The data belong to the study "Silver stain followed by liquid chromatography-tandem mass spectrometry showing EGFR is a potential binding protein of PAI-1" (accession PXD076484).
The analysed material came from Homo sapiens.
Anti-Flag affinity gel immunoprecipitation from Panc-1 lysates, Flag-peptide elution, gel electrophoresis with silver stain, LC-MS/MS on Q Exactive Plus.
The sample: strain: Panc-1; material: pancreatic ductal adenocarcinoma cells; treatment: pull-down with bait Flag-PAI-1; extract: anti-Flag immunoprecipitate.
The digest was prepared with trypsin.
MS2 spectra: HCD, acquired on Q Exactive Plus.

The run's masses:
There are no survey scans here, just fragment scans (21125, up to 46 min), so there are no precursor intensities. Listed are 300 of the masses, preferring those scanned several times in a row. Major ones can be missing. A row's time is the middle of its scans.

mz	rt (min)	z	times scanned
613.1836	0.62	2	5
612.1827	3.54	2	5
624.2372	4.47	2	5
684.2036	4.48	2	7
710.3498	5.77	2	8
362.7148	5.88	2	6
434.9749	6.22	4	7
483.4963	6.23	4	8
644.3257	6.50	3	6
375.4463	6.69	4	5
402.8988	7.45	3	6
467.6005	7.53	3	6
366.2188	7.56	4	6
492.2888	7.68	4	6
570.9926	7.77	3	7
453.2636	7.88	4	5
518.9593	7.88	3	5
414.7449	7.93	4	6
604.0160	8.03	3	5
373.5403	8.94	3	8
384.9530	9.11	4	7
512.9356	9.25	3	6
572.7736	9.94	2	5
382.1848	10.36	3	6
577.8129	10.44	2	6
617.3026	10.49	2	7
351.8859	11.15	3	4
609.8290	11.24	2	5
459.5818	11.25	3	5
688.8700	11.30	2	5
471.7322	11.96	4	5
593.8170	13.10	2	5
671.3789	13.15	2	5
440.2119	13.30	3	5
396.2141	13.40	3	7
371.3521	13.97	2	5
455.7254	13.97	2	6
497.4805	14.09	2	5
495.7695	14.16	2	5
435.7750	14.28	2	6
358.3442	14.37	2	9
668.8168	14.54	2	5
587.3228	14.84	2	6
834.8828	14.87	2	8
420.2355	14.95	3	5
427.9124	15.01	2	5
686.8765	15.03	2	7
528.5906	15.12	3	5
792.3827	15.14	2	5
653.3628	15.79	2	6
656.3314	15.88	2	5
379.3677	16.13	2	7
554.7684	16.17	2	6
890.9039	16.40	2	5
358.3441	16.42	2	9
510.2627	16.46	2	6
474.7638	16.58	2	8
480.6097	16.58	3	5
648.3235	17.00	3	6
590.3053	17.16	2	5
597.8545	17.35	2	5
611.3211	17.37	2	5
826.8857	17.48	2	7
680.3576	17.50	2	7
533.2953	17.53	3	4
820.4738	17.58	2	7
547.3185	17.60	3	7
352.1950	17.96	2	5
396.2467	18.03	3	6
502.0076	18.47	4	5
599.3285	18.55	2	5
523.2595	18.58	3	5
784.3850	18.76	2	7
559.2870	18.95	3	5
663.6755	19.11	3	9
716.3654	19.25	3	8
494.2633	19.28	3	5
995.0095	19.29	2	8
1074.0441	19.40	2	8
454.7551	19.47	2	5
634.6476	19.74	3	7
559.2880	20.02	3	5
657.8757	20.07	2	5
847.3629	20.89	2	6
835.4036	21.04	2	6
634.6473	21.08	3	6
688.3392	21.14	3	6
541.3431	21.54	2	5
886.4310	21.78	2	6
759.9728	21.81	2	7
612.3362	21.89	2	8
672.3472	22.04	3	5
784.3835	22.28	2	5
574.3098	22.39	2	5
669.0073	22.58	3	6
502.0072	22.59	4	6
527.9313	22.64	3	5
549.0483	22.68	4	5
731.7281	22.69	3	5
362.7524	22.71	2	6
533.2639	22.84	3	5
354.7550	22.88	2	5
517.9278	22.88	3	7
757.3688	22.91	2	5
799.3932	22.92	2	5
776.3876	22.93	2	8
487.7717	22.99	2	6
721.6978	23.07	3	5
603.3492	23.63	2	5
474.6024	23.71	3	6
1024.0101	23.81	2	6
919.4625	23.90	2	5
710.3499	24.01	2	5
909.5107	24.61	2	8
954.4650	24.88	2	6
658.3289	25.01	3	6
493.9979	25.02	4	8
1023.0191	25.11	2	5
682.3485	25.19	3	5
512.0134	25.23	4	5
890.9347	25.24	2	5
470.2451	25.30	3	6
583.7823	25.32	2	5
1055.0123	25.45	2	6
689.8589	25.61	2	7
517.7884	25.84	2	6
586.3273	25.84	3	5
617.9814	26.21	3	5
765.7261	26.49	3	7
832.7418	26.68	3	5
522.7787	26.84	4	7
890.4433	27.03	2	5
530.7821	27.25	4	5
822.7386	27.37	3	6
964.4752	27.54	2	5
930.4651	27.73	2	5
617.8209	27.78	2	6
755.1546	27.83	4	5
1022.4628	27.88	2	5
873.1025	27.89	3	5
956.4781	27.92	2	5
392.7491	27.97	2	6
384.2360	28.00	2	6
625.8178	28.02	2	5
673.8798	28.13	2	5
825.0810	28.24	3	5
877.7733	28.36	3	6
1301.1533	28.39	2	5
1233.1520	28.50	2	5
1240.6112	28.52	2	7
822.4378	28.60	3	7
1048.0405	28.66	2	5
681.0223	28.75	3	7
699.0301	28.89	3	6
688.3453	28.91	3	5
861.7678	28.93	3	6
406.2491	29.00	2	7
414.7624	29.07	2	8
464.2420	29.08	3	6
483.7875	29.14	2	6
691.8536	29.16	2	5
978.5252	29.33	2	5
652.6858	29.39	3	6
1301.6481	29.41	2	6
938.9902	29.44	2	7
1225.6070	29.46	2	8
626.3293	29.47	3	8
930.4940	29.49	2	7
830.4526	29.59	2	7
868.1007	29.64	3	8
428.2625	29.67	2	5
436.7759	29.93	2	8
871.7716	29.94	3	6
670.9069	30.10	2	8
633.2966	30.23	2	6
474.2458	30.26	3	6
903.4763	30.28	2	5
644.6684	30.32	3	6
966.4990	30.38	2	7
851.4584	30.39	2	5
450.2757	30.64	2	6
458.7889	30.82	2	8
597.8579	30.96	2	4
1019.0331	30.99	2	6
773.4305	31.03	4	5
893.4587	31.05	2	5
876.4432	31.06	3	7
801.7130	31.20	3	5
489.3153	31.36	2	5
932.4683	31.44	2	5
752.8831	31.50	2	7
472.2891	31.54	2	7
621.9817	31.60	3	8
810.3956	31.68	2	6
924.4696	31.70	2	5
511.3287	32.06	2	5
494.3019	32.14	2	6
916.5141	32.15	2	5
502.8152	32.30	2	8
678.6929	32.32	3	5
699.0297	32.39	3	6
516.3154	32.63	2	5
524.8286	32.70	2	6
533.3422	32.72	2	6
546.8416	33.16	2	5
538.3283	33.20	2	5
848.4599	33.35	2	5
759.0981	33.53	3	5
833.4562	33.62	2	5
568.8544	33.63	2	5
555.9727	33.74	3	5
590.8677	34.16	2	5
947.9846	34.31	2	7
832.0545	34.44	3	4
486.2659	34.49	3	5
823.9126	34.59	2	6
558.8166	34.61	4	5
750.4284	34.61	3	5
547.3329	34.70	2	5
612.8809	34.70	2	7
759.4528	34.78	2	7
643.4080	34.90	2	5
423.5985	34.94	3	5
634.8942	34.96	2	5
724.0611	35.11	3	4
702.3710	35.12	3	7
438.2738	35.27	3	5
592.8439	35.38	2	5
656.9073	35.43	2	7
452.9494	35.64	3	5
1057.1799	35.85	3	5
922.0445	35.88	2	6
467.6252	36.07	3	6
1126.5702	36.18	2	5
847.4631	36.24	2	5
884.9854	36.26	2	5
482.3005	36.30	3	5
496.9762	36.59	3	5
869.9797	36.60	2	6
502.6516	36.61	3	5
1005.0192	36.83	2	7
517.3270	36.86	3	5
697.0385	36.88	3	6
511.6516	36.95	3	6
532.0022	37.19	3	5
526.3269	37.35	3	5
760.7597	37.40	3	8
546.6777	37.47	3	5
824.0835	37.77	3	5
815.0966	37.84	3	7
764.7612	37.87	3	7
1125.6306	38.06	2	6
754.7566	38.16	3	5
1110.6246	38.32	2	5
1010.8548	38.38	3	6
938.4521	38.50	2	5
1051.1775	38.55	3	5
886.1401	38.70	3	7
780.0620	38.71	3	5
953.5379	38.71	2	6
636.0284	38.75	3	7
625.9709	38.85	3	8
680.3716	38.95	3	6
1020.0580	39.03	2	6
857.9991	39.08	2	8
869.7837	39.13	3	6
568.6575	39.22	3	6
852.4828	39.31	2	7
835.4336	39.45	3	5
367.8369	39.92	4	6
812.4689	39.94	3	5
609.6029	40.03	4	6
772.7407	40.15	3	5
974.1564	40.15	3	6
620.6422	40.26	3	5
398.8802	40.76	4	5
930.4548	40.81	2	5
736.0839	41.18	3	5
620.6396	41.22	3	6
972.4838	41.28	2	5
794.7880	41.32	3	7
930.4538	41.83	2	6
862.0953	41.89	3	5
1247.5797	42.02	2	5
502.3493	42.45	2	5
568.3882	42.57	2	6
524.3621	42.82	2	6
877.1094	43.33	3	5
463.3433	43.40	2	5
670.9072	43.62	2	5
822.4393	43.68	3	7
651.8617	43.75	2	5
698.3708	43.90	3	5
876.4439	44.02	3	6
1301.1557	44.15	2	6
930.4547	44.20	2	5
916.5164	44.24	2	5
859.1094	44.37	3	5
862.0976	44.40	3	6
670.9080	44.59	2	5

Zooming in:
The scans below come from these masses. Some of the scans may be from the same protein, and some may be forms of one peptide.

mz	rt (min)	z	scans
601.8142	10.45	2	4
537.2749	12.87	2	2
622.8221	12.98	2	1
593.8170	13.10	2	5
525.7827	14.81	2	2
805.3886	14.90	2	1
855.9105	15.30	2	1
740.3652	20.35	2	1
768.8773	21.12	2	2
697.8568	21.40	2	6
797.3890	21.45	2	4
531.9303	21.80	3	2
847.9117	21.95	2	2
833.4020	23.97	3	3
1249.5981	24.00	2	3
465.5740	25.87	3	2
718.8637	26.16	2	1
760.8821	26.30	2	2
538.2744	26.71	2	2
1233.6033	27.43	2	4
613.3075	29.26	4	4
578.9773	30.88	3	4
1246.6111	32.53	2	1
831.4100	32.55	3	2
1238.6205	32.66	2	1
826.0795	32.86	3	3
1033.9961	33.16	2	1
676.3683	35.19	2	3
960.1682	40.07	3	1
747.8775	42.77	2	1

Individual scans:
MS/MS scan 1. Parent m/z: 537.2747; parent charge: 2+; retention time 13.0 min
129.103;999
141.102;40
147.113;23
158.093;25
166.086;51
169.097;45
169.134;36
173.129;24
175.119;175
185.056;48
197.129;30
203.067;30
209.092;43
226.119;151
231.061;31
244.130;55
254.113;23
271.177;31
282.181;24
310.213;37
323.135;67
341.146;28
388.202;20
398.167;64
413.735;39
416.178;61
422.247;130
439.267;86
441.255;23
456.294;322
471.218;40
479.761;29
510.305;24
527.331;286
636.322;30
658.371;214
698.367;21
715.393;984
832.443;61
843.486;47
Best hit: DDKGMAPALR, very strong, 99%
Source protein: Plasminogen activator inhibitor 1 (SERPINE1, P05121)
Fragment matches: 141.102 int. AP-28, 158.093 y1-17, 169.097 int. AP, 175.119 y1, 203.067 a2, 231.061 b2, 244.130 int. DK, 271.177 y2-17, 282.181 int. PAL, 341.146 b3-18, 388.202 int. KGMA, 398.167 b4-18, 413.735 y8-17(2+), 416.178 b4, 422.247 y8(2+), 439.267 y4-17, 456.294 y4, 479.761 y9(2+), 510.305 y5-17, 527.331 y5, 658.371 y6, 698.367 y7-17, 715.393 y7, 843.486 y8

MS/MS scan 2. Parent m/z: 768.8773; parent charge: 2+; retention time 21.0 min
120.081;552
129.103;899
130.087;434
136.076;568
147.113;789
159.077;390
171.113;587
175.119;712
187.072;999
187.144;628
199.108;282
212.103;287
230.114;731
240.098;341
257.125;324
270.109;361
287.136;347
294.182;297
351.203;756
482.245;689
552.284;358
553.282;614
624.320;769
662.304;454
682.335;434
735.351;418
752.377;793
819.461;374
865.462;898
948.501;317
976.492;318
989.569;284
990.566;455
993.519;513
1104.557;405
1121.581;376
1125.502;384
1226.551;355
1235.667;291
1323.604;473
Best hit: GETQQQIQAAMGFK, very strong, 99%
Source protein: Plasminogen activator inhibitor 1 (SERPINE1, P05121)
Fragment matches: 120.081 Imm-F, 129.103 y1-18, 130.087 y1-17, 147.113 y1, 159.077 a2, 187.072 b2, 212.103 int. TQ-18, 230.114 int. TQ, 257.125 int. QQ, 270.109 b3-18, 294.182 y2, 351.203 y3, 482.245 y4, 553.282 y5, 624.320 y6, 735.351 y7-17, 752.377 y7, 865.462 y8, 976.492 y9-17, 993.519 y9, 1104.557 y10-17, 1121.581 y10, 1226.551 b12-17

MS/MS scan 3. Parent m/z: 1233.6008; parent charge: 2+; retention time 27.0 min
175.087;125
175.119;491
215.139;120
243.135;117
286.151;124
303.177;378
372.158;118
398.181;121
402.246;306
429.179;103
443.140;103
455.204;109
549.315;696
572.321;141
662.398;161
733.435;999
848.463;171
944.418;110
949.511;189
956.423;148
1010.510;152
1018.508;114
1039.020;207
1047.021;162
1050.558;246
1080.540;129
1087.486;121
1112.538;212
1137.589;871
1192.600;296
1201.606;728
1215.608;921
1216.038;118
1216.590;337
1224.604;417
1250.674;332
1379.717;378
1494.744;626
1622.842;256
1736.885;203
Best hit: ELM[Oxidation]GPWNKDEISTTDAIFVQR, very strong, 99%
Source protein: Plasminogen activator inhibitor 1 (SERPINE1, P05121)
Fragment matches: 175.119 y1, 215.139 a2, 243.135 b2, 286.151 y2-17, 303.177 y2, 372.158 b3-18, 398.181 int. PWN, 402.246 y3, 429.179 b4-18, 455.204 int. GPWN, 549.315 y4, 662.398 y5, 733.435 y6, 848.463 y7, 949.511 y8, 1010.510 y17(2+), 1039.020 y18(2+), 1050.558 y9, 1080.540 y19-64(2+), 1087.486 b9, 1112.538 y19(2+), 1137.589 y10, 1201.606 parent-64(2+), 1224.604 parent-18(2+), 1250.674 y11, 1379.717 y12, 1494.744 y13, 1622.842 y14, 1736.885 y15

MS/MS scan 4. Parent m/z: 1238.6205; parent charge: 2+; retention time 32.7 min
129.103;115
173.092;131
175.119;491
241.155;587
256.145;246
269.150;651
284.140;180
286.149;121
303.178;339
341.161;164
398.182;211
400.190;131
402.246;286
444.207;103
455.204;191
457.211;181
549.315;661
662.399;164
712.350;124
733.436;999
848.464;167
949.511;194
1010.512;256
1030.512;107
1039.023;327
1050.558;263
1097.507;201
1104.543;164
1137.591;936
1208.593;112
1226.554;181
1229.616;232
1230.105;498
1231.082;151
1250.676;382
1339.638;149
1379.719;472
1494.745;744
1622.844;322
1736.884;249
Compared with scan 3, this peptide measures about 10.04 Da heavier. Shared peaks include scan 3's y10, y11, y12, y13, y14, y15, y17(2+) and y18(2+). Moved by the same mass: scan 3's b9 to 1097.507.
Best hit: [Delta:H(2)C(2)]-ELMGPWNKDEISTTDAIFVQR, strong, 85%; alternatively something unlisted, very weak, 15%
Source protein: Plasminogen activator inhibitor 1 (SERPINE1, P05121)
Fragment matches: 175.119 y1, 241.155 a2, 256.145 int. PW-28, 269.150 b2, 284.140 int. PW, 286.149 y2-17, 303.178 y2, 341.161 int. GPW, 398.182 int. PWN, 400.190 b3, 402.246 y3, 455.204 int. GPWN, 457.211 b4, 549.315 y4, 662.399 y5, 733.436 y6, 848.464 y7, 949.511 y8, 1010.512 y17(2+), 1030.512 y18-17(2+), 1039.023 y18(2+), 1050.558 y9, 1097.507 b9, 1104.543 y19(2+), 1137.591 y10, 1226.554 b10, 1229.616 parent-18(2+), 1230.105 parent-17(2+), 1250.676 y11, 1339.638 b11, 1379.719 y12, 1494.745 y13, 1622.844 y14, 1736.884 y15

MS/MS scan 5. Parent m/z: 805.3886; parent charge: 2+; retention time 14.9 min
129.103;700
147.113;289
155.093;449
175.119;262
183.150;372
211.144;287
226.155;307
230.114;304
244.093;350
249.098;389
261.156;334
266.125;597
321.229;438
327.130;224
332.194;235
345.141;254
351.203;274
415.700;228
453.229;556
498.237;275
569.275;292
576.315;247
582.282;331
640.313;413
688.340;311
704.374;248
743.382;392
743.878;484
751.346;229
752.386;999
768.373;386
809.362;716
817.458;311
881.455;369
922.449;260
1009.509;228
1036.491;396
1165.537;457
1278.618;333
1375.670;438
Best hit: GGETQQQIQAAM[Oxidation]GFK, very strong, 99%
Source protein: Plasminogen activator inhibitor 1 (SERPINE1, P05121)
Fragment matches: 129.103 y1-18, 147.113 y1, 244.093 b3, 327.130 b4-18, 345.141 b4, 351.203 y3, 498.237 y4, 569.275 y5, 576.315 y6-64, 640.313 y6, 704.374 y7-64, 751.346 y7-17, 768.373 y7, 817.458 y8-64, 881.455 y8, 1009.509 y9

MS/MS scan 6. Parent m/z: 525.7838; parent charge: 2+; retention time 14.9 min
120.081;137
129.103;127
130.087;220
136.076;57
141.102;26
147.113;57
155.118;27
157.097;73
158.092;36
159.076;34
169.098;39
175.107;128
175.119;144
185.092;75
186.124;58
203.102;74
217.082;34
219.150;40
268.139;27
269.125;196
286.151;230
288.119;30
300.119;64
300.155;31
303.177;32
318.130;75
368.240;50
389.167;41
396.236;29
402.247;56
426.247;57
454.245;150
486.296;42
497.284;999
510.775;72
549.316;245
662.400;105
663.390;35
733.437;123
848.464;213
Against scan 3, the neutral mass is about 1415.63 Da lighter. Recurring here: that scan's y1, y2, y3, y4, y5, y6 and y7.
Best hit: TTDAIFVQR, very strong, 99%
Source protein: Plasminogen activator inhibitor 1 (SERPINE1, P05121)
Fragment matches: 120.081 Imm-F, 158.092 y1-17, 175.107 a2, 175.119 y1, 185.092 b2-18, 203.102 b2, 217.082 int. TD, 286.151 y2-17, 288.119 int. TDA, 300.119 b3-18, 300.155 int. DAI, 303.177 y2, 318.130 b3, 389.167 b4, 402.247 y3, 549.316 y4, 662.400 y5, 733.437 y6, 848.464 y7

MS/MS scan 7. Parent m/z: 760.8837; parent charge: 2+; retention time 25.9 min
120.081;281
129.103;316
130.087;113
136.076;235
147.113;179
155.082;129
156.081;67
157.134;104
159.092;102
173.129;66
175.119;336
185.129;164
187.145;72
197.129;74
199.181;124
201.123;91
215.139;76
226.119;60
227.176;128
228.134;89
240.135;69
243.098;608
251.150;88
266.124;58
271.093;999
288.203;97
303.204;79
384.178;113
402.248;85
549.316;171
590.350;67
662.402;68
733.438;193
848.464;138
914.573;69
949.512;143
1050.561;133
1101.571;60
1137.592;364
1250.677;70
Compared with scan 4, this peptide measures about 955.47 Da lighter. Recurring here: that scan's y4, y5, y6, y7, y8, y9, y10 and y11.
Best hit: [Delta:H(2)C(2)]-DEISTTDAIFVQR, strong, 85%; alternatively something unlisted, very weak, 15%
Source protein: Plasminogen activator inhibitor 1 (SERPINE1, P05121)
Fragment matches: 120.081 Imm-F, 157.134 int. AI-28, 173.129 int. IS-28, 175.119 y1, 185.129 int. AI, 201.123 int. IS, 228.134 int. VQ, 243.098 a2, 271.093 b2, 384.178 b3, 402.248 y3, 549.316 y4, 662.402 y5, 733.438 y6, 848.464 y7, 949.512 y8, 1050.561 y9, 1137.592 y10, 1250.677 y11

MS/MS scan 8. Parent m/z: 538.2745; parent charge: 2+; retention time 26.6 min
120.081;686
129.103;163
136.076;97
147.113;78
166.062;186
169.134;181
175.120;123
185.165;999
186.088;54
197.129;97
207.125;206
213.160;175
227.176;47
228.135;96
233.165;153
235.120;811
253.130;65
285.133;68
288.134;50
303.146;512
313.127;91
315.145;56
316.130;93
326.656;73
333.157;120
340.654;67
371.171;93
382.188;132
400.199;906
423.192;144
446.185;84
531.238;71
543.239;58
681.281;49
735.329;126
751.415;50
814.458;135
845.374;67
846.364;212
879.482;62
Best hit: LVQGFMPHF, very strong, 99%
Source protein: Plasminogen activator inhibitor 1 (SERPINE1, P05121)
Fragment matches: 120.081 Imm-F, 185.165 a2, 186.088 int. QG, 207.125 int. PH-28, 213.160 b2, 228.135 int. VQ, 235.120 int. PH, 285.133 y2-18, 303.146 y2, 333.157 int. QGF, 382.188 y3-18, 400.199 y3, 531.238 y4, 735.329 y6, 846.364 y7-17

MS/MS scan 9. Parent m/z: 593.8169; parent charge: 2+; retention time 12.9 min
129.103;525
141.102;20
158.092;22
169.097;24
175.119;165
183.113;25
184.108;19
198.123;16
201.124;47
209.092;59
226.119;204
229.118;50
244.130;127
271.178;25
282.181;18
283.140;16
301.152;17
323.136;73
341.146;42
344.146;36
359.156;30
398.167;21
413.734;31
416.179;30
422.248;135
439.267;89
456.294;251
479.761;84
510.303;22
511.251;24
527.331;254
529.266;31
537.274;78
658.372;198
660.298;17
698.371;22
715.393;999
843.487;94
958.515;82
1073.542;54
Compared with scan 1, the neutral mass is about 113.08 Da heavier. The peaks in common include that scan's y1, y4, y5, y6, y7, y8, y8(2+) and y9(2+). Moved by the same mass: that scan's b2 to 344.146 (b3 here), b4 to 529.266 (b5 here).
Best hit: IDDKGMAPALR, very strong, 99%
Source protein: Plasminogen activator inhibitor 1 (SERPINE1, P05121)
Fragment matches: 141.102 int. AP-28, 158.092 y1-17, 169.097 int. AP, 175.119 y1, 201.124 a2, 229.118 b2, 244.130 int. DK, 271.178 y2-17, 282.181 int. PAL, 301.152 int. DKG, 344.146 b3, 359.156 int. DDK, 413.734 y8-17(2+), 416.179 int. DDKG, 422.248 y8(2+), 439.267 y4-17, 456.294 y4, 479.761 y9(2+), 510.303 y5-17, 511.251 b5-18, 527.331 y5, 529.266 b5, 537.274 y10(2+), 658.372 y6, 660.298 b6, 698.371 y7-17, 715.393 y7, 843.487 y8, 958.515 y9, 1073.542 y10

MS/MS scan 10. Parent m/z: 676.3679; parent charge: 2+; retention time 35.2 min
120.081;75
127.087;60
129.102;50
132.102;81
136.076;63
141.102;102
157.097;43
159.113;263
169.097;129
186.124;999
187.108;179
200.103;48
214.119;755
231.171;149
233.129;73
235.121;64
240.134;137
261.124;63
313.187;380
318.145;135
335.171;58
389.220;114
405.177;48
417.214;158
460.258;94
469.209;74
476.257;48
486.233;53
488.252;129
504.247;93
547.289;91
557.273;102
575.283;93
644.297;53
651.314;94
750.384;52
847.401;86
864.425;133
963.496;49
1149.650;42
Best hit: NVVFSPYGVASVL, very strong, 99%
Source protein: Plasminogen activator inhibitor 1 (SERPINE1, P05121)
Fragment matches: 120.081 Imm-F, 129.102 int. GV-28, 132.102 y1, 136.076 Imm-Y, 157.097 int. GV, 159.113 int. SV-28, 169.097 int. SV-18, 186.124 a2, 187.108 int. SV, 214.119 b2, 231.171 y2, 233.129 int. PY-28, 261.124 int. PY, 313.187 b3, 318.145 int. PYG, 405.177 int. SPYG, 417.214 int. PYGV, 460.258 b4, 488.252 int. PYGVA, 547.289 b5, 575.283 int. PYGVAS, 847.401 b8-17, 864.425 b8, 963.496 b9

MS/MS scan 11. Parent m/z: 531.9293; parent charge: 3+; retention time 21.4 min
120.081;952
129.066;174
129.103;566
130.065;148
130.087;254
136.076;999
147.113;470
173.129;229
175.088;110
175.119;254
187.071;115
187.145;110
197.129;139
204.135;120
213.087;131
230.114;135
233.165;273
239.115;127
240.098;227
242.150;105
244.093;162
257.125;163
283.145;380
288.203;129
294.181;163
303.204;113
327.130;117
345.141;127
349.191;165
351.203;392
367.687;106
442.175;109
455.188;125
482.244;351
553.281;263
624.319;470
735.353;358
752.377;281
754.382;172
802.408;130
Compared with scan 5, the neutral mass is about 16.00 Da lighter. Recurring here: that scan's b3, b4, y1 and y3. Shifted by that mass: that scan's y4 to 482.244, y5 to 553.281, y6 to 624.319, y7 to 752.377.
Best hit: GGETQQQIQAAMGFK, very strong, 99%
Source protein: Plasminogen activator inhibitor 1 (SERPINE1, P05121)
Fragment matches: 120.081 Imm-F, 129.103 y1-18, 130.087 y1-17, 147.113 y1, 187.071 int. GE, 230.114 int. TQ, 242.150 int. QI, 244.093 b3, 257.125 int. QQ, 294.181 y2, 327.130 b4-18, 345.141 b4, 351.203 y3, 455.188 b5-18, 482.244 y4, 553.281 y5, 624.319 y6, 735.353 y7-17, 752.377 y7

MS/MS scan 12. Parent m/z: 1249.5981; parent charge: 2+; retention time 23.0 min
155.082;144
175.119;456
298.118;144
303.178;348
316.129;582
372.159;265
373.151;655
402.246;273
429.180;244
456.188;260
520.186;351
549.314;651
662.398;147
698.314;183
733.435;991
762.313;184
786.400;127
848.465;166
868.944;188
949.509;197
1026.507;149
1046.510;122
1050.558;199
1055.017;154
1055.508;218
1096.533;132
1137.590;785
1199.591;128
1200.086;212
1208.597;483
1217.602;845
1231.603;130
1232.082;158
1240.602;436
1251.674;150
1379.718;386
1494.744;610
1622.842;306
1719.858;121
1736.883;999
Against scan 3, the neutral mass is about 31.99 Da heavier. Recurring here: scan 3's y7, y8, y9, y10, y12, y13, y14 and y15. Moved by the same mass, divided by the ion's charge: that scan's y17(2+) to 1026.507, y18(2+) to 1055.017.
Best hit: ELM[Oxidation]GPW[Dioxidation]NKDEISTTDAIFVQR, strong, 90%
Source protein: Plasminogen activator inhibitor 1 (SERPINE1, P05121)
Fragment matches: 155.082 int. GP, 175.119 y1, 303.178 y2, 316.129 int. PW[Dioxidation], 372.159 b3-18, 373.151 int. GPW[Dioxidation], 402.246 y3, 429.180 b4-18, 520.186 int. M[Oxidation]GPW[Dioxidation], 549.314 y4, 662.398 y5, 698.314 b6-64, 733.435 y6, 762.313 b6, 848.465 y7, 868.944 y15(2+), 949.509 y8, 1026.507 y17(2+), 1046.510 y18-17(2+), 1050.558 y9, 1055.017 y18(2+), 1137.590 y10, 1217.602 parent-64(2+), 1240.602 parent-18(2+), 1379.718 y12, 1494.744 y13, 1622.842 y14, 1719.858 y15-17, 1736.883 y15

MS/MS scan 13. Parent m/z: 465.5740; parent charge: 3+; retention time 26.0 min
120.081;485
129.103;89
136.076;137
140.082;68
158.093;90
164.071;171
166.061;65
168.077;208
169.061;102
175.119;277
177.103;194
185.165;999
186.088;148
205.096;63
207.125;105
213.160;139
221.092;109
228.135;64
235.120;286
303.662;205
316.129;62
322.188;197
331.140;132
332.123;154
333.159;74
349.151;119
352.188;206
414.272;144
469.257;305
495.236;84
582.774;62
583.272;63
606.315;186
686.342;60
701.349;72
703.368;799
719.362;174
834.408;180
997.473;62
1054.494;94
Best hit: LVQGFM[Oxidation]PHFFR, very strong, 99%
Source protein: Plasminogen activator inhibitor 1 (SERPINE1, P05121)
Fragment matches: 120.081 Imm-F, 158.093 y1-17, 175.119 y1, 177.103 int. GF-28, 185.165 a2, 186.088 int. QG, 205.096 int. GF, 207.125 int. PH-28, 213.160 b2, 228.135 int. VQ, 235.120 int. PH, 303.662 y4(2+), 322.188 y2, 333.159 int. QGF, 352.188 y5(2+), 469.257 y3, 583.272 y9-17(2+), 606.315 y4, 686.342 y5-17, 703.368 y5, 997.473 y7, 1054.494 y8

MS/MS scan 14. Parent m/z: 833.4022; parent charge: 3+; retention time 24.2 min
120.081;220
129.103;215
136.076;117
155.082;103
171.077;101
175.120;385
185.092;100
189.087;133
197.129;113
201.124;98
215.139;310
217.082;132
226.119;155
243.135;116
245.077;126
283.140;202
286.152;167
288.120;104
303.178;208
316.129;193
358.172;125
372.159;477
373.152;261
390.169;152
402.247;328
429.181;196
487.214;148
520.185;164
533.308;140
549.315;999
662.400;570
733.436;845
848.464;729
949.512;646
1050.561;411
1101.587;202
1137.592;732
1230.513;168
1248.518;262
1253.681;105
The same neutral mass as scan 12, at another charge. Recurring here: that scan's y3, y4, y5, y6, y7, y8, y9 and y10.
Best hit: ELM[Oxidation]GPW[Dioxidation]NKDEISTTDAIFVQR, moderate, 80%; alternatively something unlisted, very weak, 20%
Source protein: Plasminogen activator inhibitor 1 (SERPINE1, P05121), if the peptide is right
Fragment matches: 120.081 Imm-F, 155.082 int. GP, 171.077 int. ST-18, 175.120 y1, 189.087 int. ST, 201.124 int. IS, 215.139 a2, 217.082 int. TD, 243.135 b2, 245.077 int. DE, 286.152 y2-17, 288.120 int. TDA, 303.178 y2, 316.129 int. PW[Dioxidation], 358.172 int. NKD, 372.159 b3-18, 373.152 int. GPW[Dioxidation], 390.169 b3, 402.247 y3, 429.181 b4-18, 487.214 int. NKDE, 520.185 int. M[Oxidation]GPW[Dioxidation], 549.315 y4, 662.400 y5, 733.436 y6, 848.464 y7, 949.512 y8, 1050.561 y9, 1137.592 y10, 1230.513 b10-18, 1248.518 b10

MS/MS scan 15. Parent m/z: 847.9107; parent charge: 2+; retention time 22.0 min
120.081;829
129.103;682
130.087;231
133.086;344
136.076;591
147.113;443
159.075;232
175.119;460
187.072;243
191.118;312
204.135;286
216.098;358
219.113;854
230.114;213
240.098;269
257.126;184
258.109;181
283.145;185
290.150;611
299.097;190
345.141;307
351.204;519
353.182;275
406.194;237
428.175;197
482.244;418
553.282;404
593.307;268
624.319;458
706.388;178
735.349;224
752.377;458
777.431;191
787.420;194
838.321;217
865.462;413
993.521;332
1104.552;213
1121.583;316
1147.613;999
Relative to scan 11, the neutral mass is about 101.04 Da heavier. The peaks in common include scan 11's y1, y3, y4, y5, y6 and y7. Shifted by that mass: scan 11's b3 to 345.141 (b4 here).
Best hit: TGGETQQQIQAAMGFK, very strong, 99%
Source protein: Plasminogen activator inhibitor 1 (SERPINE1, P05121)
Fragment matches: 120.081 Imm-F, 129.103 y1-18, 130.087 y1-17, 147.113 y1, 159.075 b2, 187.072 int. GE, 216.098 b3, 230.114 int. TQ, 257.126 int. QQ, 345.141 b4, 351.204 y3, 428.175 b5-18, 482.244 y4, 553.282 y5, 624.319 y6, 735.349 y7-17, 752.377 y7, 865.462 y8, 993.521 y9, 1104.552 y10-17, 1121.583 y10

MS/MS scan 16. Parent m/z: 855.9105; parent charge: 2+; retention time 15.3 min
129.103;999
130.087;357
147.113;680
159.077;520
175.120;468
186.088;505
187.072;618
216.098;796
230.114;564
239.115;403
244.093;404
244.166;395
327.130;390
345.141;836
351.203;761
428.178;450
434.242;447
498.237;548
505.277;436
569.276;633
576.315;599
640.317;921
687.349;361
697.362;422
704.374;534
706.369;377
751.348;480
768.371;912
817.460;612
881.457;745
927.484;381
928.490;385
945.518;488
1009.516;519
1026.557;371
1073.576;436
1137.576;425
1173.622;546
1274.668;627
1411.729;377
Compared with scan 15, this peptide measures about 16.00 Da heavier. Recurring here: scan 15's b2, b3, b4, y1 and y3. Moved by the same mass: scan 15's y4 to 498.237, y5 to 569.276, y6 to 640.317, y7 to 768.371, y8 to 881.457.
Best hit: TGGETQQQIQAAM[Oxidation]GFK, very strong, 99%
Source protein: Plasminogen activator inhibitor 1 (SERPINE1, P05121)
Fragment matches: 129.103 y1-18, 130.087 y1-17, 147.113 y1, 159.077 b2, 187.072 int. GE, 216.098 b3, 230.114 int. TQ, 244.093 int. GGE, 327.130 b4-18, 345.141 b4, 351.203 y3, 428.178 b5-18, 434.242 y4-64, 498.237 y4, 505.277 y5-64, 569.276 y5, 576.315 y6-64, 640.317 y6, 704.374 y7-64, 751.348 y7-17, 768.371 y7, 817.460 y8-64, 881.457 y8, 945.518 y9-64, 1009.516 y9, 1073.576 y10-64, 1137.576 y10

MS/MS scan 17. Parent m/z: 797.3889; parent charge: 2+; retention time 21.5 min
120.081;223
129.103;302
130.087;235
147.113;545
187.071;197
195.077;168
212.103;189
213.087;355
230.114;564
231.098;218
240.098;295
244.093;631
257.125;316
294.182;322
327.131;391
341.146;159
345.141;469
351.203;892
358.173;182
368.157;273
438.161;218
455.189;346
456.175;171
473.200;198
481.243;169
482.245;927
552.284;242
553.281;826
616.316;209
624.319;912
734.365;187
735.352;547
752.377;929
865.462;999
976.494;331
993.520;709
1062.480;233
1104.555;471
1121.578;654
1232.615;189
The same neutral mass as scan 11, in a different charge state and at about the same time. Shared peaks include scan 11's b4, y1, y2, y3, y4, y5, y6 and y7.
Best hit: GGETQQQIQAAMGFK, very strong, 99%
Source protein: Plasminogen activator inhibitor 1 (SERPINE1, P05121)
Fragment matches: 120.081 Imm-F, 129.103 y1-18, 130.087 y1-17, 147.113 y1, 187.071 int. GE, 212.103 int. TQ-18, 213.087 int. ET-18, 230.114 int. TQ, 231.098 int. ET, 244.093 b3, 257.125 int. QQ, 294.182 y2, 327.131 b4-18, 345.141 b4, 351.203 y3, 358.173 int. TQQ, 455.189 b5-18, 456.175 b5-17, 473.200 b5, 482.245 y4, 553.281 y5, 624.319 y6, 735.352 y7-17, 752.377 y7, 865.462 y8, 976.494 y9-17, 993.520 y9, 1104.555 y10-17, 1121.578 y10, 1232.615 y11-17

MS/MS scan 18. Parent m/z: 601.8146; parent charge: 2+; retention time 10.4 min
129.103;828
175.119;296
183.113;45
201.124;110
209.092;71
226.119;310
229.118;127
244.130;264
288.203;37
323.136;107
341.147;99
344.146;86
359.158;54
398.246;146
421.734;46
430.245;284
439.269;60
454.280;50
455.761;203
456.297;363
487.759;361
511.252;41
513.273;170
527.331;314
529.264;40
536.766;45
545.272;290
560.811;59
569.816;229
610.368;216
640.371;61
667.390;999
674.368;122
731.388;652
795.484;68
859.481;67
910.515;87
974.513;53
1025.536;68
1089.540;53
Compared with scan 9, this peptide measures about 16.00 Da heavier. Recurring here: scan 9's b2, b3, b5, y1, y4 and y5. Shifted by that mass, divided by the ion's charge: scan 9's y6 to 674.368, y7 to 731.388, y8 to 859.481, y8(2+) to 430.245, y9 to 974.513.
Best hit: IDDKGM[Oxidation]APALR, very strong, 99%
Source protein: Plasminogen activator inhibitor 1 (SERPINE1, P05121)
Fragment matches: 175.119 y1, 201.124 a2, 229.118 b2, 244.130 int. DK, 288.203 y2, 344.146 b3, 359.158 int. DDK, 398.246 y8-64(2+), 421.734 y8-17(2+), 430.245 y8(2+), 439.269 y4-17, 455.761 y9-64(2+), 456.297 y4, 487.759 y9(2+), 511.252 b5-18, 513.273 y10-64(2+), 527.331 y5, 529.264 b5, 545.272 y10(2+), 569.816 parent-64(2+), 610.368 y6-64, 667.390 y7-64, 674.368 y6, 731.388 y7, 795.484 y8-64, 859.481 y8, 910.515 y9-64, 974.513 y9, 1025.536 y10-64, 1089.540 y10

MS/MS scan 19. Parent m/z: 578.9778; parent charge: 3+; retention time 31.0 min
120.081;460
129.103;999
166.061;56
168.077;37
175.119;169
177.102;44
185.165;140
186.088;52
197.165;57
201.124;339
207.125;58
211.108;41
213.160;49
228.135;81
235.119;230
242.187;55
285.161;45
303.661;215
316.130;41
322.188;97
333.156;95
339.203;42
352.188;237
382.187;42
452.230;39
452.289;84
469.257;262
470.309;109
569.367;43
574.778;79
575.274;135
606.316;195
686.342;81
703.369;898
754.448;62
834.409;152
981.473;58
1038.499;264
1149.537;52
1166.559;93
Relative to scan 13, the neutral mass is about 340.21 Da heavier. Shared peaks include scan 13's y1, y2, y3, y4, y4(2+), y5 and y5(2+).
Best hit: DLKLVQGFMPHFFR, very strong, 99%
Source protein: Plasminogen activator inhibitor 1 (SERPINE1, P05121)
Fragment matches: 120.081 Imm-F, 175.119 y1, 185.165 int. LV-28, 186.088 int. QG, 201.124 a2, 207.125 int. PH-28, 211.108 b2-18, 213.160 int. LV, 228.135 int. VQ, 235.119 int. PH, 242.187 int. LK, 303.661 y4(2+), 322.188 y2, 333.156 int. QGF, 339.203 b3-18, 352.188 y5(2+), 382.187 int. PHF, 452.230 y3-17, 452.289 b4-18, 469.257 y3, 569.367 b5, 575.274 y9-17(2+), 606.316 y4, 686.342 y5-17, 703.369 y5, 754.448 b7, 834.409 y6, 981.473 y7, 1038.499 y8, 1149.537 y9-17, 1166.559 y9

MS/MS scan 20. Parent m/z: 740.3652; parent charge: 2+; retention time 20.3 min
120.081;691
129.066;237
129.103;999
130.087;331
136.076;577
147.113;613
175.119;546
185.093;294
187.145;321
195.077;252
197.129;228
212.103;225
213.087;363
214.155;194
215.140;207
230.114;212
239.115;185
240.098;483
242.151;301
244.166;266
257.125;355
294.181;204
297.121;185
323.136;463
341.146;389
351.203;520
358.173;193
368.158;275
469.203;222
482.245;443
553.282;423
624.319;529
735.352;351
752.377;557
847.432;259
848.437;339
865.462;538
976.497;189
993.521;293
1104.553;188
Compared with scan 2, this peptide measures about 57.02 Da lighter. Shared peaks include that scan's y2, y3, y4, y5, y6, y7, y8 and y9.
Best hit: ETQQQIQAAMGFK, very strong, 99%
Source protein: Plasminogen activator inhibitor 1 (SERPINE1, P05121)
Fragment matches: 120.081 Imm-F, 129.103 y1-18, 130.087 y1-17, 147.113 y1, 212.103 int. TQ-18, 213.087 b2-18, 214.155 int. QI-28, 230.114 int. TQ, 242.151 int. QI, 257.125 int. QQ, 294.181 y2, 341.146 b3-18, 351.203 y3, 358.173 int. TQQ, 469.203 b4-18, 482.245 y4, 553.282 y5, 624.319 y6, 735.352 y7-17, 752.377 y7, 848.437 y8-17, 865.462 y8, 976.497 y9-17, 993.521 y9, 1104.553 y10-17

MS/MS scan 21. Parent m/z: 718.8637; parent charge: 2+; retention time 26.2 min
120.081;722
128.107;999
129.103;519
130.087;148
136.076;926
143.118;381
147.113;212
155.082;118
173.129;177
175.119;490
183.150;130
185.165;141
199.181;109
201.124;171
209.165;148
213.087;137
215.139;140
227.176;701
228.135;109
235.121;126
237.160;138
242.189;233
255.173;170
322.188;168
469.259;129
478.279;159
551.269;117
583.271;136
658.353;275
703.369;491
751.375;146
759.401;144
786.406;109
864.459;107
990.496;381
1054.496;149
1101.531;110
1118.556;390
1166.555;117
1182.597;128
Compared with scan 13, the neutral mass is about 42.01 Da heavier. The peaks in common include that scan's y1, y2, y3, y5 and y8. Moved by the same mass: scan 13's b2 to 255.173.
Best hit: [Acetyl]-LVQGFM[Oxidation]PHFFR, moderate, 80%; alternatively something unlisted, very weak, 20%
Source protein: Plasminogen activator inhibitor 1 (SERPINE1, P05121), if the peptide is right
Fragment matches: 120.081 Imm-F, 128.107 a1, 175.119 y1, 227.176 a2, 228.135 int. VQ, 235.121 int. PH, 237.160 b2-18, 255.173 b2, 322.188 y2, 469.259 y3, 583.271 y9-17(2+), 703.369 y5, 786.406 y6-64, 990.496 y8-64, 1054.496 y8, 1118.556 y9-64

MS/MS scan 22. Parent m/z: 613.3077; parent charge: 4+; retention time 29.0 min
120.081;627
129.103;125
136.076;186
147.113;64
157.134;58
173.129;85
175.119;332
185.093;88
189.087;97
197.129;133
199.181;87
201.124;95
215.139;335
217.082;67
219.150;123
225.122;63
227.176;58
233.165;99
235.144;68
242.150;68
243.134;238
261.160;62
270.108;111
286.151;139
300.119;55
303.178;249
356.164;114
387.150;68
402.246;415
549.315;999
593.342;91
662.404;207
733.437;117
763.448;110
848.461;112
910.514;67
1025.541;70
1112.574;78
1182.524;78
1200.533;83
Relative to scan 3, the neutral mass is about 15.99 Da lighter. The peaks in common include that scan's b2, y1, y2, y3, y4, y5, y6 and y7.
Best hit: ELMGPWNKDEISTTDAIFVQR, strong, 90%
Source protein: Plasminogen activator inhibitor 1 (SERPINE1, P05121)
Fragment matches: 120.081 Imm-F, 173.129 int. IS-28, 175.119 y1, 189.087 int. ST, 201.124 int. IS, 215.139 a2, 217.082 int. TD, 225.122 b2-18, 233.165 int. IF-28, 243.134 b2, 261.160 int. IF, 286.151 y2-17, 303.178 y2, 356.164 b3-18, 402.246 y3, 549.315 y4, 662.404 y5, 733.437 y6, 848.461 y7, 1182.524 b10-18, 1200.533 b10

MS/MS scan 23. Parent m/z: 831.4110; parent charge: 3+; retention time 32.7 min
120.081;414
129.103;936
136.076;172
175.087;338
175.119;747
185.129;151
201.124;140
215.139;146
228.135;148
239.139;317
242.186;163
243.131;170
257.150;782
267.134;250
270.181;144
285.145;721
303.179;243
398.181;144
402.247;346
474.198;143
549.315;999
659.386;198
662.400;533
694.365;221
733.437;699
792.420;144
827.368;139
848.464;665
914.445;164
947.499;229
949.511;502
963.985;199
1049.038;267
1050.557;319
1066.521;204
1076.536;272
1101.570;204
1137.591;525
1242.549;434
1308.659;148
Against scan 22, this peptide measures about 42.01 Da heavier. The peaks in common include that scan's y1, y2, y3, y4, y5, y6 and y7. Shifted by that mass: that scan's b2 to 285.145, b10 to 1242.549.
Best hit: [Acetyl]-ELMGPWNKDEISTTDAIFVQR, moderate, 70%; alternatively something unlisted, very weak, 30%
Source protein: Plasminogen activator inhibitor 1 (SERPINE1, P05121), if the peptide is right
Fragment matches: 120.081 Imm-F, 175.119 y1, 185.129 int. AI, 201.124 int. IS, 228.135 int. VQ, 257.150 a2, 267.134 b2-18, 285.145 b2, 303.179 y2, 398.181 int. PWN, 402.247 y3, 549.315 y4, 662.400 y5, 733.437 y6, 848.464 y7, 949.511 y8, 1050.557 y9, 1137.591 y10, 1242.549 b10

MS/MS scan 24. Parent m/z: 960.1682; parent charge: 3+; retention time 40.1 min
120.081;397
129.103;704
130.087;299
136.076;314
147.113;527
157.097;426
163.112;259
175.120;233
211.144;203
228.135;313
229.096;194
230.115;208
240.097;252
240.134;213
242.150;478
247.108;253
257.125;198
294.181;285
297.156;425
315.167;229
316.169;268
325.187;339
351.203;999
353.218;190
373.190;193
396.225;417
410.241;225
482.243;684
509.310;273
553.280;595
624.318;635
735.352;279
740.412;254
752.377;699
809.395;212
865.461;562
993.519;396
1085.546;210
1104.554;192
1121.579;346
Compared with scan 15, this peptide measures about 1183.68 Da heavier. The peaks in common include scan 15's y3, y4, y5, y6, y7, y8, y9 and y10.
Best hit: GVASVLAMLQLTTGGETQQQIQAAMGFK, strong, 90%
Source protein: Plasminogen activator inhibitor 1 (SERPINE1, P05121)
Fragment matches: 120.081 Imm-F, 129.103 a2, 130.087 y1-17, 147.113 y1, 157.097 b2, 228.135 b3, 230.115 int. TQ, 242.150 int. LQ, 257.125 int. QQ, 294.181 y2, 297.156 b4-18, 315.167 b4, 316.169 int. LAM, 351.203 y3, 373.190 int. MLQ, 396.225 b5-18, 482.243 y4, 509.310 b6-18, 553.280 y5, 624.318 y6, 735.352 y7-17, 752.377 y7, 865.461 y8, 993.519 y9, 1104.554 y10-17, 1121.579 y10

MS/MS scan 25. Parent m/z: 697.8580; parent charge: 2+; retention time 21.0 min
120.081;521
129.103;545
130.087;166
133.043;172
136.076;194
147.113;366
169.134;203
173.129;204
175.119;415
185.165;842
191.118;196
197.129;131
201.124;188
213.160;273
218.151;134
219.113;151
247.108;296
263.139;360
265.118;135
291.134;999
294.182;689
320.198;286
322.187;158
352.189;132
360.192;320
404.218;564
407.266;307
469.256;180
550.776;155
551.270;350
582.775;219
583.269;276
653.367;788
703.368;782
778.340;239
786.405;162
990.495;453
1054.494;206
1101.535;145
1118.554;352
The same neutral mass as scan 13, at another charge, but 5 min earlier. Shared peaks include scan 13's b2, y1, y2, y3, y5, y5(2+) and y8.
Best hit: LVQGFM[Oxidation]PHFFR, very strong, 99%
Source protein: Plasminogen activator inhibitor 1 (SERPINE1, P05121)
Fragment matches: 120.081 Imm-F, 175.119 y1, 185.165 a2, 213.160 b2, 322.187 y2, 352.189 y5(2+), 469.256 y3, 583.269 y9-17(2+), 703.368 y5, 786.405 y6-64, 990.495 y8-64, 1054.494 y8, 1118.554 y9-64

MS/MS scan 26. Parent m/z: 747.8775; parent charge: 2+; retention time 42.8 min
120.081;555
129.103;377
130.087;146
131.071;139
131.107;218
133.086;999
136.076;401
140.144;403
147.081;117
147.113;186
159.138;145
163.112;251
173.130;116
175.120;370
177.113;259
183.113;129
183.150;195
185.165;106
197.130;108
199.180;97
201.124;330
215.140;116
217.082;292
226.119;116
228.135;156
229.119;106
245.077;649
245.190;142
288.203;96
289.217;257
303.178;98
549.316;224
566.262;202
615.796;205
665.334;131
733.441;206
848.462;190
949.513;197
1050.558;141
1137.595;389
Relative to scan 7, the neutral mass is about 26.01 Da lighter. Recurring here: scan 7's y1, y4, y6, y7, y8, y9 and y10. Shifted by that mass: scan 7's b2 to 245.077.
Best hit: DEISTTDAIFVQR, very strong, 99%
Source protein: Plasminogen activator inhibitor 1 (SERPINE1, P05121)
Fragment matches: 120.081 Imm-F, 175.120 y1, 217.082 a2, 245.077 b2, 303.178 y2, 549.316 y4, 733.441 y6, 848.462 y7, 949.513 y8, 1050.558 y9, 1137.595 y10

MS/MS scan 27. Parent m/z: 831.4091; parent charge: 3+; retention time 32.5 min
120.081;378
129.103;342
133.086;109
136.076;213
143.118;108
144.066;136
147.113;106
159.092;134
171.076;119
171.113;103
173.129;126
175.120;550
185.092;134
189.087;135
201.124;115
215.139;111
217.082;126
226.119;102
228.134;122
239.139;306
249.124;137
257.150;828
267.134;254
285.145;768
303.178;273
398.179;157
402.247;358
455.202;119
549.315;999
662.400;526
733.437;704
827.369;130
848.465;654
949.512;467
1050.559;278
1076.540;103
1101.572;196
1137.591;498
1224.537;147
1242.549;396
Best hit: [Acetyl]-ELMGPWNKDEISTTDAIFVQR, weak, 45%; alternatively something unlisted, weak, 55%
Source protein: Plasminogen activator inhibitor 1 (SERPINE1, P05121), if the peptide is right
Fragment matches: 120.081 Imm-F, 144.066 a1, 159.092 Imm-W, 171.076 int. ST-18, 173.129 int. IS-28, 175.120 y1, 189.087 int. ST, 201.124 int. IS, 217.082 int. TD, 228.134 int. VQ, 257.150 a2, 267.134 b2-18, 285.145 b2, 303.178 y2, 398.179 b3-18, 402.247 y3, 455.202 b4-18, 549.315 y4, 662.400 y5, 733.437 y6, 848.465 y7, 949.512 y8, 1050.559 y9, 1137.591 y10, 1224.537 b10-18, 1242.549 b10

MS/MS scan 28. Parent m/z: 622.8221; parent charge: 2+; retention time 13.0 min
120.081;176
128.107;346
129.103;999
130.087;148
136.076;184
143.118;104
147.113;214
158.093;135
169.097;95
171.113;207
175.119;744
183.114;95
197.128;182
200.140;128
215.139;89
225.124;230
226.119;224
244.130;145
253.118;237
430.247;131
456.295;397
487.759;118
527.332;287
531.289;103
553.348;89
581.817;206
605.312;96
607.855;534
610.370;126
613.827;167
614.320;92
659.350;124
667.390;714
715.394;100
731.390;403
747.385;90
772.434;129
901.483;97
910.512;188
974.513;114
Compared with scan 18, the neutral mass is about 42.01 Da heavier. The peaks in common include scan 18's y1, y4, y5, y7, y8(2+), y9 and y9(2+).
Best hit: [Acetyl]-IDDKGM[Oxidation]APALR, strong, 90%
Source protein: Plasminogen activator inhibitor 1 (SERPINE1, P05121)
Fragment matches: 128.107 a1, 158.093 y1-17, 175.119 y1, 253.118 b2-18, 430.247 y8(2+), 456.295 y4, 487.759 y9(2+), 527.332 y5, 610.370 y6-64, 667.390 y7-64, 731.390 y7, 910.512 y9-64, 974.513 y9

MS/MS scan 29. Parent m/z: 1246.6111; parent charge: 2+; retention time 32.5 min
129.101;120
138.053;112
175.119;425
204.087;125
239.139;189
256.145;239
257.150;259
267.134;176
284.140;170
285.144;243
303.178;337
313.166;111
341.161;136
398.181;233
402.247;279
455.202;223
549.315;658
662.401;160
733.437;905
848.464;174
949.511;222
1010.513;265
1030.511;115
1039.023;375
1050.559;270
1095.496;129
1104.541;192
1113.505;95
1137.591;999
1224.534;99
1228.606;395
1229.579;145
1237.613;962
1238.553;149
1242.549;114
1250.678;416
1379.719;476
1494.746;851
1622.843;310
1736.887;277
Best hit: not identified

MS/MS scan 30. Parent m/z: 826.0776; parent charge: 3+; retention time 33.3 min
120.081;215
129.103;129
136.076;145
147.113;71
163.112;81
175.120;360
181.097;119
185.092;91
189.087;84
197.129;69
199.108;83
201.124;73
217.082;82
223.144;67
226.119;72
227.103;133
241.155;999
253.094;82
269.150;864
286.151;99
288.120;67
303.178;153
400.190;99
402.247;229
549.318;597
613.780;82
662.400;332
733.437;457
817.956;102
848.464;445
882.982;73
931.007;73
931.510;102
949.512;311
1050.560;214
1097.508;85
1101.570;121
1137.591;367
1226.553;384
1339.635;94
The same neutral mass as scan 4, at another charge. Recurring here: scan 4's y3, y4, y5, y6, y7, y8, y9 and y10.
Best hit: [Delta:H(2)C(2)]-ELMGPWNKDEISTTDAIFVQR, strong, 85%; alternatively something unlisted, very weak, 15%
Source protein: Plasminogen activator inhibitor 1 (SERPINE1, P05121)
Fragment matches: 120.081 Imm-F, 175.120 y1, 189.087 int. ST, 201.124 int. IS, 217.082 int. TD, 241.155 a2, 269.150 b2, 286.151 y2-17, 288.120 int. TDA, 303.178 y2, 400.190 b3, 402.247 y3, 549.318 y4, 613.780 b10(2+), 662.400 y5, 733.437 y6, 848.464 y7, 931.510 y8-18, 949.512 y8, 1050.560 y9, 1097.508 b9, 1137.591 y10, 1226.553 b10, 1339.635 b11

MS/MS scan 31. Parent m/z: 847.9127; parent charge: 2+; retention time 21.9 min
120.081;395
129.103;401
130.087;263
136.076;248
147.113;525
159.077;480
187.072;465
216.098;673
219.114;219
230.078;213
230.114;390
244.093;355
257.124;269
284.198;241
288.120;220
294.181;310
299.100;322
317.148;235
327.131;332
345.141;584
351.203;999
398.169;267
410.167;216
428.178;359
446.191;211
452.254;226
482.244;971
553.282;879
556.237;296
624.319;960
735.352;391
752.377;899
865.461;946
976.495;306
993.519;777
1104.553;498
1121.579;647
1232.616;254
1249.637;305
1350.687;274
Same precursor as scan 15 and at about the same time. The peaks in common include that scan's y3, y4, y5, y6, y7, y8, y9 and y10.
Best hit: TGGETQQQIQAAMGFK, very strong, 99%
Source protein: Plasminogen activator inhibitor 1 (SERPINE1, P05121)
Fragment matches: 120.081 Imm-F, 129.103 y1-18, 130.087 y1-17, 147.113 y1, 159.077 b2, 187.072 int. GE, 216.098 b3, 230.114 int. TQ, 244.093 int. GGE, 257.124 int. QQ, 288.120 int. GET, 294.181 y2, 317.148 a4, 327.131 b4-18, 345.141 b4, 351.203 y3, 428.178 b5-18, 446.191 b5, 482.244 y4, 553.282 y5, 556.237 b6-18, 624.319 y6, 735.352 y7-17, 752.377 y7, 865.461 y8, 976.495 y9-17, 993.519 y9, 1104.553 y10-17, 1121.579 y10, 1232.616 y11-17, 1249.637 y11, 1350.687 y12

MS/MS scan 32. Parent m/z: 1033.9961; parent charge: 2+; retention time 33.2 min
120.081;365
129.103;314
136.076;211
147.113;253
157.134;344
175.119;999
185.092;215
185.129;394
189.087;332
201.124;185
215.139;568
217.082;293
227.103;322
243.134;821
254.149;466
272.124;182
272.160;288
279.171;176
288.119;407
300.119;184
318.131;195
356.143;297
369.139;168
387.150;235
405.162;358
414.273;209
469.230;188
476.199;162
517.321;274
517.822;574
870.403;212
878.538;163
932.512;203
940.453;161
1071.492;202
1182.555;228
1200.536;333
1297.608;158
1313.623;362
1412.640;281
Best hit: ELMGPWNKDEISTTDAIF, moderate, 80%; alternatively something unlisted, very weak, 20%
Source protein: Plasminogen activator inhibitor 1 (SERPINE1, P05121), if the peptide is right
Fragment matches: 120.081 Imm-F, 215.139 a2, 243.134 b2, 279.171 y2, 288.119 int. TDA, 300.119 int. TTD-18, 318.131 int. TTD, 405.162 int. STTD, 1071.492 b9, 1200.536 b10, 1313.623 b11

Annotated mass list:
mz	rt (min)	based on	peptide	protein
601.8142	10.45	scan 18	IDDKGM[Oxidation]APALR	SERPINE1
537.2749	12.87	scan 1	DDKGMAPALR	SERPINE1
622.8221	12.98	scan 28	[Acetyl]-IDDKGM[Oxidation]APALR	SERPINE1
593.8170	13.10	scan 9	IDDKGMAPALR	SERPINE1
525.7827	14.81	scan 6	TTDAIFVQR	SERPINE1
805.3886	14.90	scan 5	GGETQQQIQAAM[Oxidation]GFK	SERPINE1
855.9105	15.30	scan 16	TGGETQQQIQAAM[Oxidation]GFK	SERPINE1
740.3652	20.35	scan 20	ETQQQIQAAMGFK	SERPINE1
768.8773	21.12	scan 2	GETQQQIQAAMGFK	SERPINE1
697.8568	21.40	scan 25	LVQGFM[Oxidation]PHFFR	SERPINE1
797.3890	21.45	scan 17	GGETQQQIQAAMGFK	SERPINE1
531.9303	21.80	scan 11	GGETQQQIQAAMGFK	SERPINE1
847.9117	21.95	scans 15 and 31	TGGETQQQIQAAMGFK	SERPINE1
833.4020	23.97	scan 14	ELM[Oxidation]GPW[Dioxidation]NKDEISTTDAIFVQR (uncertain)	SERPINE1, if the peptide is right
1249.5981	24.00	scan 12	ELM[Oxidation]GPW[Dioxidation]NKDEISTTDAIFVQR	SERPINE1
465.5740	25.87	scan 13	LVQGFM[Oxidation]PHFFR	SERPINE1
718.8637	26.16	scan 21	[Acetyl]-LVQGFM[Oxidation]PHFFR (uncertain)	SERPINE1, if the peptide is right
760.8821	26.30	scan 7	[Delta:H(2)C(2)]-DEISTTDAIFVQR	SERPINE1
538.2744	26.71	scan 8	LVQGFMPHF	SERPINE1
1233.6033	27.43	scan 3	ELM[Oxidation]GPWNKDEISTTDAIFVQR	SERPINE1
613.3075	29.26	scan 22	ELMGPWNKDEISTTDAIFVQR	SERPINE1
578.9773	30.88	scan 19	DLKLVQGFMPHFFR	SERPINE1
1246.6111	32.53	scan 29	not assigned	-
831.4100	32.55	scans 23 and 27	[Acetyl]-ELMGPWNKDEISTTDAIFVQR (uncertain)	SERPINE1, if the peptide is right
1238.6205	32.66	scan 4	[Delta:H(2)C(2)]-ELMGPWNKDEISTTDAIFVQR	SERPINE1
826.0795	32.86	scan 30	[Delta:H(2)C(2)]-ELMGPWNKDEISTTDAIFVQR	SERPINE1
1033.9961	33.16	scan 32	ELMGPWNKDEISTTDAIF (uncertain)	SERPINE1, if the peptide is right
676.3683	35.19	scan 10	NVVFSPYGVASVL	SERPINE1
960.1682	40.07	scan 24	GVASVLAMLQLTTGGETQQQIQAAMGFK	SERPINE1
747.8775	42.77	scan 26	DEISTTDAIFVQR	SERPINE1

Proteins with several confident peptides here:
- Scans 1, 2, 3, 4, 5, 6, 7, 8, 9, 10, 11, 12, 13, 15, 16, 17, 18, 19, 20, 22, 24, 25, 26, 28, 30 and 31: 14 peptides of Plasminogen activator inhibitor 1 (SERPINE1, P05121). These scans cover residues 54-99 and 104-138 of its 402 residues. Scans 14, 21, 23, 27 and 32 may belong here too.